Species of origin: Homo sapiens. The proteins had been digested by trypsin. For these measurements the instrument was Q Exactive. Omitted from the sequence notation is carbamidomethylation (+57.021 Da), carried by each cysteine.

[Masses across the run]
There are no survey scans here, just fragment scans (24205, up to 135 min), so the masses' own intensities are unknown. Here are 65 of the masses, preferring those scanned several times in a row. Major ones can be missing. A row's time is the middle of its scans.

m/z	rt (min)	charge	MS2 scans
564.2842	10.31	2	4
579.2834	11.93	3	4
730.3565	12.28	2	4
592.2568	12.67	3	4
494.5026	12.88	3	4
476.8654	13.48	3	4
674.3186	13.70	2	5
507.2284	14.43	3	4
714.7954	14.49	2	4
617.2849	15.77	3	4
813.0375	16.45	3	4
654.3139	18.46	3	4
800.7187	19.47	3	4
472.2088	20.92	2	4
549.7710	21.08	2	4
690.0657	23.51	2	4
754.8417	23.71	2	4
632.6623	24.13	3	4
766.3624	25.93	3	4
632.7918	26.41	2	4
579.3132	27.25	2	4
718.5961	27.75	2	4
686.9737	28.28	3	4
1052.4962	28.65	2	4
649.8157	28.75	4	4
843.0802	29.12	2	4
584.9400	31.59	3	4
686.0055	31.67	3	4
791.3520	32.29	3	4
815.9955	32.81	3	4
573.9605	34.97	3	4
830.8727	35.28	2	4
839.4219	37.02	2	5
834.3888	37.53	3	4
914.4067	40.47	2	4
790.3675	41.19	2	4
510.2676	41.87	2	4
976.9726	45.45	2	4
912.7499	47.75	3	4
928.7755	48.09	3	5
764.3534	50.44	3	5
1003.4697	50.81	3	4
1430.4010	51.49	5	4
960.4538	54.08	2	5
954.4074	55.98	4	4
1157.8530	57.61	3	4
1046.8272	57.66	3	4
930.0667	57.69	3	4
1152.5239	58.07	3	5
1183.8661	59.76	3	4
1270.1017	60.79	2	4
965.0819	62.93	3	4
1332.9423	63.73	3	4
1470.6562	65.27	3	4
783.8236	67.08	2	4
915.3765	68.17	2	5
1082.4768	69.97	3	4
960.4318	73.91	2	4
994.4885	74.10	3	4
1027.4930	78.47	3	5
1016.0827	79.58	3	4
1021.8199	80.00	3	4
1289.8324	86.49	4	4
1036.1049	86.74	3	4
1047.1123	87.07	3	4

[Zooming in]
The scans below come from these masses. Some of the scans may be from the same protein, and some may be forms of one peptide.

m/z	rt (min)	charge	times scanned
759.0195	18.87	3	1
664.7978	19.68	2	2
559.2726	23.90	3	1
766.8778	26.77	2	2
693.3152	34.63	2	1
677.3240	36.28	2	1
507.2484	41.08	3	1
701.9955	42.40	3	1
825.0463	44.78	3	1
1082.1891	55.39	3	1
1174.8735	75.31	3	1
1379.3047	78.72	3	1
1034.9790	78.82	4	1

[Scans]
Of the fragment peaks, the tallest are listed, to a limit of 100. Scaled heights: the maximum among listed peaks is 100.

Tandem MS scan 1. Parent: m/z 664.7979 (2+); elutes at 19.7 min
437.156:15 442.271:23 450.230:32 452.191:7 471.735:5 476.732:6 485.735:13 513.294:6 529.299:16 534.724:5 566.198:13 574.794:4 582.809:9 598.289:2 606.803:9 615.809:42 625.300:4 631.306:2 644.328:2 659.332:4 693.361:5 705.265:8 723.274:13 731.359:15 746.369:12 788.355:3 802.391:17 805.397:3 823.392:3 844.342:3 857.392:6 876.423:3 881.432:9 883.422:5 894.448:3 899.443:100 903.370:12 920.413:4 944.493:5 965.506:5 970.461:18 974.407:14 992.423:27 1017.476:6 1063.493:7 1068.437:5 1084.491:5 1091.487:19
Potential peptides:
* FLSHSTDS[Phospho]LNK, probability 0.90
Marked peaks: 485.735 = b9-H3PO4++, 534.724 = b9++, 615.809 = p-H3PO4++, 659.332 = y6-H3PO4+, 746.369 = y7-H3PO4+, 788.355 = b7+, 844.342 = y7+, 857.392 = b8-H3PO4+, 883.422 = y8-H3PO4+, 970.461 = b9-H3PO4+, 1068.437 = b9+, 1084.491 = b10-H3PO4+

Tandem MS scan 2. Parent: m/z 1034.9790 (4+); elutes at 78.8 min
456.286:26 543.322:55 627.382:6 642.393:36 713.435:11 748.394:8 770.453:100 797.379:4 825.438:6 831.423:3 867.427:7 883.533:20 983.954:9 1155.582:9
Potential peptides:
* AGSSSLTQVTDLAPSLHDLDNIFDNS[Phospho]DDDELGAVSPALR with an M+1 precursor, probability 0.15
* AGSSSLTQVTDLAPS[Phospho]LHDLDNIFDNSDDDELGAVSPALR with an M+1 precursor, probability 0.15
* AGSSSLTQVT[Phospho]DLAPSLHDLDNIFDNSDDDELGAVSPALR with an M+1 precursor, probability 0.05
* AGSSS[Phospho]LTQVTDLAPSLHDLDNIFDNSDDDELGAVSPALR with an M+1 precursor, probability 0.05
* other, probability 0.60
The doubt is over which residue is modified.
Marked peaks (top candidate): 456.286 = y4+, 543.322 = y5+, 642.393 = y6+, 713.435 = y7+, 770.453 = y8+, 831.423 = b9+, 883.533 = y9+

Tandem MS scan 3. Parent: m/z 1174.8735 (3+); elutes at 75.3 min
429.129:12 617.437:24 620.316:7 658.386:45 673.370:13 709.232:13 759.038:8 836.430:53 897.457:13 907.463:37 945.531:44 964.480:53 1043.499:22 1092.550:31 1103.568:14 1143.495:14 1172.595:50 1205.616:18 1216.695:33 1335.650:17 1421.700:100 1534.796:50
Potential peptides:
* APDPEGLARPVS[Phospho]PDS[Phospho]PEIISELQQYADVAAAR, probability 0.90
Marked peaks: 673.370 = y7+, 836.430 = y8+, 907.463 = b9+, 964.480 = y9+, 1092.550 = y10+, 1103.568 = b11+, 1172.595 = b12-H3PO4+, 1205.616 = y11+, 1421.700 = y13+, 1534.796 = y14+

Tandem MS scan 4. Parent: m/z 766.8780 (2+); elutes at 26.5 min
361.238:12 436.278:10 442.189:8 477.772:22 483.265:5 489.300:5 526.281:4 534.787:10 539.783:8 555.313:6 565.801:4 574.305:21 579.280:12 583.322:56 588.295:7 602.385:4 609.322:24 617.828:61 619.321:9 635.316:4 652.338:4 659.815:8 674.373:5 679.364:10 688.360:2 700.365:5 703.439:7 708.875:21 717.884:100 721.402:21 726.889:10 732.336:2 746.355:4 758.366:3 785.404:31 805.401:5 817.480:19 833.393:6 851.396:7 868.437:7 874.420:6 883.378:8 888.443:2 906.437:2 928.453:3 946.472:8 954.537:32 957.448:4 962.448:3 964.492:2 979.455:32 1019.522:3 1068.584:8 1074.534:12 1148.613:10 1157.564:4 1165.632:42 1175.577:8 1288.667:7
Potential peptides:
* SLS[Phospho]PNHNTLQTLK, probability 0.98
Marked peaks: 361.238 = y3+, 477.772 = y8++, 489.300 = y4+, 526.281 = y9-NH3++, 534.787 = y9++, 574.305 = y10-H2O++, 583.322 = y10++, 588.295 = b11-H3PO4++, 602.385 = y5+, 617.828 = y11-H3PO4++, 674.373 = y12-H3PO4++, 703.439 = y6+, 717.884 = p-H3PO4++, 732.336 = b7-H3PO4+, 758.366 = p-NH3++, 817.480 = y7+, 833.393 = b8-H3PO4+, 946.472 = b9-H3PO4+, 954.537 = y8+, 1068.584 = y9+, 1074.534 = b10-H3PO4+, 1148.613 = y10-NH3+, 1165.632 = y10+, 1175.577 = b11-H3PO4+, 1288.667 = b12-H3PO4+

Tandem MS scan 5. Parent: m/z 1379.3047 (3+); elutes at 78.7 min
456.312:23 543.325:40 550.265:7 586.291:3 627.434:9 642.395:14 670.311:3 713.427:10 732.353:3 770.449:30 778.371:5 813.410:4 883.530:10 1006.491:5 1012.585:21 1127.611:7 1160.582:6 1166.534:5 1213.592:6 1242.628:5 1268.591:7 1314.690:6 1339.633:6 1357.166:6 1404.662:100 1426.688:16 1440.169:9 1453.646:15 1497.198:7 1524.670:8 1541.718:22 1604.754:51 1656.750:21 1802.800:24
Potential peptides:
* AGSSSLTQVTDLAPSLHDLDNIFDNS[Phospho]DDDELGAVSPALR, probability 0.70
* AGSSSLTQVTDLAPS[Phospho]LHDLDNIFDNSDDDELGAVSPALR, probability 0.15
* other, probability 0.15
The doubt is over which residue is modified.
Marked peaks (top candidate): 543.325 = y5+, 550.265 = int. PSLHD, 586.291 = b7-H2O+, 642.395 = y6+, 713.427 = y7+, 732.353 = b8+, 770.449 = y8+, 813.410 = b9-H2O+, 883.530 = y9+, 1012.585 = y10+, 1127.611 = y11+, 1160.582 = b12+, 1213.592 = b13-H2O+, 1242.628 = y12+, 1339.633 = y13-H2O+, 1426.688 = y14-H3PO4+, 1524.670 = y14+, 1802.800 = y17-H3PO4+

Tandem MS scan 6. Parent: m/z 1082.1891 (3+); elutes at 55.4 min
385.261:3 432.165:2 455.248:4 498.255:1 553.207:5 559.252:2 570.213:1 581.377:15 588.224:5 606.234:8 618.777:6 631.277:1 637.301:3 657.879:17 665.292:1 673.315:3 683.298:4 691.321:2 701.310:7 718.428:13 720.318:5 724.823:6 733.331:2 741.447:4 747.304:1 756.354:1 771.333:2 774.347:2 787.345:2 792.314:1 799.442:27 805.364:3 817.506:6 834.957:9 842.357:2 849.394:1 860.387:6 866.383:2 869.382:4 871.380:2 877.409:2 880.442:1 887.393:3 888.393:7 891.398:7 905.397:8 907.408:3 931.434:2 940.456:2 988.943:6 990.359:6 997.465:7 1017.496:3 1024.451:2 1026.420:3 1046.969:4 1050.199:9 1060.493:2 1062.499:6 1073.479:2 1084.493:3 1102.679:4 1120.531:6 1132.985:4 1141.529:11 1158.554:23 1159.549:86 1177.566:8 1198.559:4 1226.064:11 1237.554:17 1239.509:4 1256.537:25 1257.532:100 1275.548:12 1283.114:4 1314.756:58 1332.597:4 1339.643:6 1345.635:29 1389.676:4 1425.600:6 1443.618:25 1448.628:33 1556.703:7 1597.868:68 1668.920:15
Potential peptides:
* SSSSQTLTQFDS[Phospho]NIAPADPDTAIVHPVPIR, probability 0.25
* S[Phospho]SSSQTLTQFDSNIAPADPDTAIVHPVPIR, probability 0.20
* SSSSQTLT[Phospho]QFDSNIAPADPDTAIVHPVPIR, probability 0.15
* SSSSQT[Phospho]LTQFDSNIAPADPDTAIVHPVPIR, probability 0.10
* other, probability 0.30
The doubt is over which residue is modified.
Marked peaks (top candidate): 385.261 = y3+, 498.255 = int. PDTAI, 581.377 = y5+, 657.879 = y12++, 673.315 = b7-H2O+, 691.321 = b7+, 718.428 = y6+, 799.442 = y15++, 817.506 = y7+, 834.957 = y16++, 1102.679 = y10+, 1314.756 = y12+, 1332.597 = b25++, 1597.868 = y15+, 1668.920 = y16+

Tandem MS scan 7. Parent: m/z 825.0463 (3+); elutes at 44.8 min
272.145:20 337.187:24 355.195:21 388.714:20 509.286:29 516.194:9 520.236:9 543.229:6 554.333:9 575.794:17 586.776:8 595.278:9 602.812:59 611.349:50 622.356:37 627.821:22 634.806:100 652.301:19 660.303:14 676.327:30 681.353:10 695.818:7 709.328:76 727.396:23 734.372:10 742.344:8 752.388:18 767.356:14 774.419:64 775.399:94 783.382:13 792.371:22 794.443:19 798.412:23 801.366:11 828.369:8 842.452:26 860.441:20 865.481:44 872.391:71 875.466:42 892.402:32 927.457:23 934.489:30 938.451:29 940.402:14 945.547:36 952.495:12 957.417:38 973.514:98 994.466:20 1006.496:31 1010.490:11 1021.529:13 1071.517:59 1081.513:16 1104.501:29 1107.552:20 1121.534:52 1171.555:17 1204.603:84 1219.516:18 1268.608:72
Potential peptides:
* IPGSPAVTAASSNTDMTYGGLAS[Phospho]PK, probability 0.99
Marked peaks: 337.187 = b4-H2O+, 355.195 = b4+, 554.333 = y6-H3PO4+, 595.278 = y5+, 611.349 = y7-H3PO4+, 622.356 = b7+, 652.301 = y6+, 709.328 = y7+, 774.419 = y8-H3PO4+, 794.443 = b9+, 865.481 = b10+, 872.391 = y8+, 875.466 = y9-H3PO4+, 934.489 = b11-H2O+, 952.495 = b11+, 1006.496 = y10-H3PO4+, 1021.529 = b12-H2O+, 1104.501 = y10+, 1121.534 = y11-H3PO4+, 1219.516 = y11+

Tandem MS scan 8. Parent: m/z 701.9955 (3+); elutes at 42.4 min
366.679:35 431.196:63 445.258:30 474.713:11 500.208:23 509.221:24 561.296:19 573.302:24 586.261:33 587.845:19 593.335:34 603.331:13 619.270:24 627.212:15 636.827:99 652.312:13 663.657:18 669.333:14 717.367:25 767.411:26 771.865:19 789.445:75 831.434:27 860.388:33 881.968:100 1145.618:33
Potential peptides:
* THDHQLESSLS[Phospho]PVEVFAK, probability 0.80
* THDHQLESS[Phospho]LSPVEVFAK, probability 0.10
The doubt is over which residue is modified.
Marked peaks (top candidate): 366.679 = b6++, 431.196 = b7++, 474.713 = b8++, 509.221 = b9-H2O++, 573.302 = y11-H3PO4++, 593.335 = y5+, 619.270 = b5+, 669.333 = p-H3PO4+++, 771.865 = b14-H3PO4++, 789.445 = y7+, 1145.618 = y11-H3PO4+

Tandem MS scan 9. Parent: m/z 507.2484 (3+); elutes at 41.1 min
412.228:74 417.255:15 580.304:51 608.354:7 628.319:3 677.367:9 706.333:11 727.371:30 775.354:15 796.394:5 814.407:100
Potential peptides:
* SRS[Phospho]VPVSFYEIR, probability 0.55
* S[Phospho]RSVPVSFYEIR, probability 0.30
The doubt is over which residue is modified.
Marked peaks (top candidate): 412.228 = b4-H3PO4+, 580.304 = y4+, 608.354 = b6-H3PO4+, 706.333 = b6+, 727.371 = y5+, 775.354 = b7-H2O+, 796.394 = y6-H2O+, 814.407 = y6+

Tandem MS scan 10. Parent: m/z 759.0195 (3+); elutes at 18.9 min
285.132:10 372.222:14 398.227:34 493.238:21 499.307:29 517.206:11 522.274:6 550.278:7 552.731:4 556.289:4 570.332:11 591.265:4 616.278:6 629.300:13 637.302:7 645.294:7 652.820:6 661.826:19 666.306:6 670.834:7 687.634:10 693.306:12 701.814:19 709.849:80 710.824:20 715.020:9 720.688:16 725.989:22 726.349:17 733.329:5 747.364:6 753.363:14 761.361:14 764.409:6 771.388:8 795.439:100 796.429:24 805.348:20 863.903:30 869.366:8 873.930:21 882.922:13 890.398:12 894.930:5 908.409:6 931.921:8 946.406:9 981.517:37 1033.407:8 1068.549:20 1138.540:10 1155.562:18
Potential peptides:
* ANNIHSSPSFTHLDKSS[Phospho]PQK, probability 0.75
* ANNIHSSPSFTHLDKS[Phospho]SPQK, probability 0.15
The doubt is over which residue is modified.
Marked peaks (top candidate): 372.222 = y3+, 522.274 = a5+, 550.278 = b5+, 637.302 = b6+, 726.349 = p-H3PO4+++, 761.361 = b14++, 771.388 = y7-H3PO4+, 869.366 = y7+, 882.922 = y16-H3PO4++, 890.398 = b9-H2O+, 908.409 = b9+, 931.921 = y16++, 1138.540 = b11-H2O+

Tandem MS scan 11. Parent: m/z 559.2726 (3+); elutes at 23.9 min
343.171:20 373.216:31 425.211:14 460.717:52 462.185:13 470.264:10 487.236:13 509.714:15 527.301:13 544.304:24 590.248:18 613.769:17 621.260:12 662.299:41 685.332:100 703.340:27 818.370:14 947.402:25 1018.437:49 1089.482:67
Potential peptides:
* PAAIPHAAEDIQGDDR, probability 0.99
Marked peaks: 343.171 = y6-H2O++, 487.236 = b10++, 590.248 = y5+, 613.769 = y11++, 621.260 = int. PHAAED, 662.299 = y12++, 685.332 = y6-H2O+, 703.340 = y6+, 818.370 = y7+, 947.402 = y8+, 1018.437 = y9+, 1089.482 = y10+

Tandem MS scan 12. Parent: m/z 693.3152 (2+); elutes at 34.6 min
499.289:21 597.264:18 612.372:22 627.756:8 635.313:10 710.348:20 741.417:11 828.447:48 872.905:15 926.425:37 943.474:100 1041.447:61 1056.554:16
Potential peptides:
* SGSLDSELSVS[Phospho]PK, probability 0.90
* SGSLDSELS[Phospho]VSPK, probability 0.10
The doubt is over which residue is modified.
Marked peaks (top candidate): 499.289 = y5-H3PO4+, 597.264 = y5+, 612.372 = y6-H3PO4+, 710.348 = y6+, 741.417 = y7-H3PO4+, 828.447 = y8-H3PO4+, 926.425 = y8+, 943.474 = y9-H3PO4+, 1041.447 = y9+, 1056.554 = y10-H3PO4+

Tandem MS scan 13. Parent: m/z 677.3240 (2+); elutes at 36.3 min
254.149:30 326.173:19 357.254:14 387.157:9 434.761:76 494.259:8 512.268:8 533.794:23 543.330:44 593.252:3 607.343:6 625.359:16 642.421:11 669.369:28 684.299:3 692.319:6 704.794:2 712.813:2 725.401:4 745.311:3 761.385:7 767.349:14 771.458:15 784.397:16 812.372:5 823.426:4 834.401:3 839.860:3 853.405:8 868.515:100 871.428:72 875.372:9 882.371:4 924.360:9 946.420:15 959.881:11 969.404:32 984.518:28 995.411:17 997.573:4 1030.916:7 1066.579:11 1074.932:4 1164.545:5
Potential peptides:
* GTLLSDGS[Phospho]PALSR, probability 0.90
Marked peaks: 254.149 = b3-H2O+, 543.330 = y5+, 669.369 = y7-H3PO4+, 692.319 = y6-H2O+, 767.349 = y7+, 784.397 = y8-H3PO4+, 871.428 = y9-H3PO4+, 882.371 = y8+, 969.404 = y9+, 984.518 = y10-H3PO4+

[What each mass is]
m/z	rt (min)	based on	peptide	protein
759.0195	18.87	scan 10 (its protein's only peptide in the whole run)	ANNIHSSPSFTHLDKSS[Phospho]PQK (site uncertain)	MCPH1 (rests on one peptide)
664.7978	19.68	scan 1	FLSHSTDS[Phospho]LNK	AKAP13
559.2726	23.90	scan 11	PAAIPHAAEDIQGDDR	PAFAH1B2
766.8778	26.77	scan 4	SLS[Phospho]PNHNTLQTLK	MYCBP2
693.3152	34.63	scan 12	SGSLDSELSVS[Phospho]PK (site uncertain)	AKAP13
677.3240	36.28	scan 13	GTLLSDGS[Phospho]PALSR	ARHGEF18
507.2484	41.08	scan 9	SRS[Phospho]VPVSFYEIR (site uncertain)	ARHGEF18
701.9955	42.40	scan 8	THDHQLESSLS[Phospho]PVEVFAK (site uncertain)	DSN1
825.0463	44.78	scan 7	IPGSPAVTAASSNTDMTYGGLAS[Phospho]PK	MYCBP2
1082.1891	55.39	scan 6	SSSSQTLTQFDS[Phospho]NIAPADPDTAIVHPVPIR (only a guess)	REPS1, if the peptide is right
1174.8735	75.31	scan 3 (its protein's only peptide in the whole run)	APDPEGLARPVS[Phospho]PDS[Phospho]PEIISELQQYADVAAAR	RAD54L2 (rests on one peptide)
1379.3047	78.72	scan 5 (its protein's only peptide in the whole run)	AGSSSLTQVTDLAPSLHDLDNIFDNS[Phospho]DDDELGAVSPALR (site uncertain)	MED13L (rests on one peptide)
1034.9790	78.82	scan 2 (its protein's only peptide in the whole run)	AGSSSLTQVTDLAPSLHDLDNIFDNS[Phospho]DDDELGAVSPALR with an M+1 precursor (only a guess)	MED13L, if the peptide is right (rests on one peptide)

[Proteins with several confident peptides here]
- Scans 1 and 12: 2 peptides of A-kinase anchor protein 13 (AKAP13, Q12802). These scans cover residues 1925-1935 and 2718-2730 of its 2813 residues.
- Scans 4 and 7: 2 peptides of E3 ubiquitin-protein ligase MYCBP2 (MYCBP2, O75592). These scans cover residues 2331-2355 and 2787-2799 of its 4678 residues.
- Scans 9 and 13: 2 peptides of Rho guanine nucleotide exchange factor 18 (ARHGEF18, Q6ZSZ5). These scans cover residues 153-164 and 331-343 of its 1361 residues.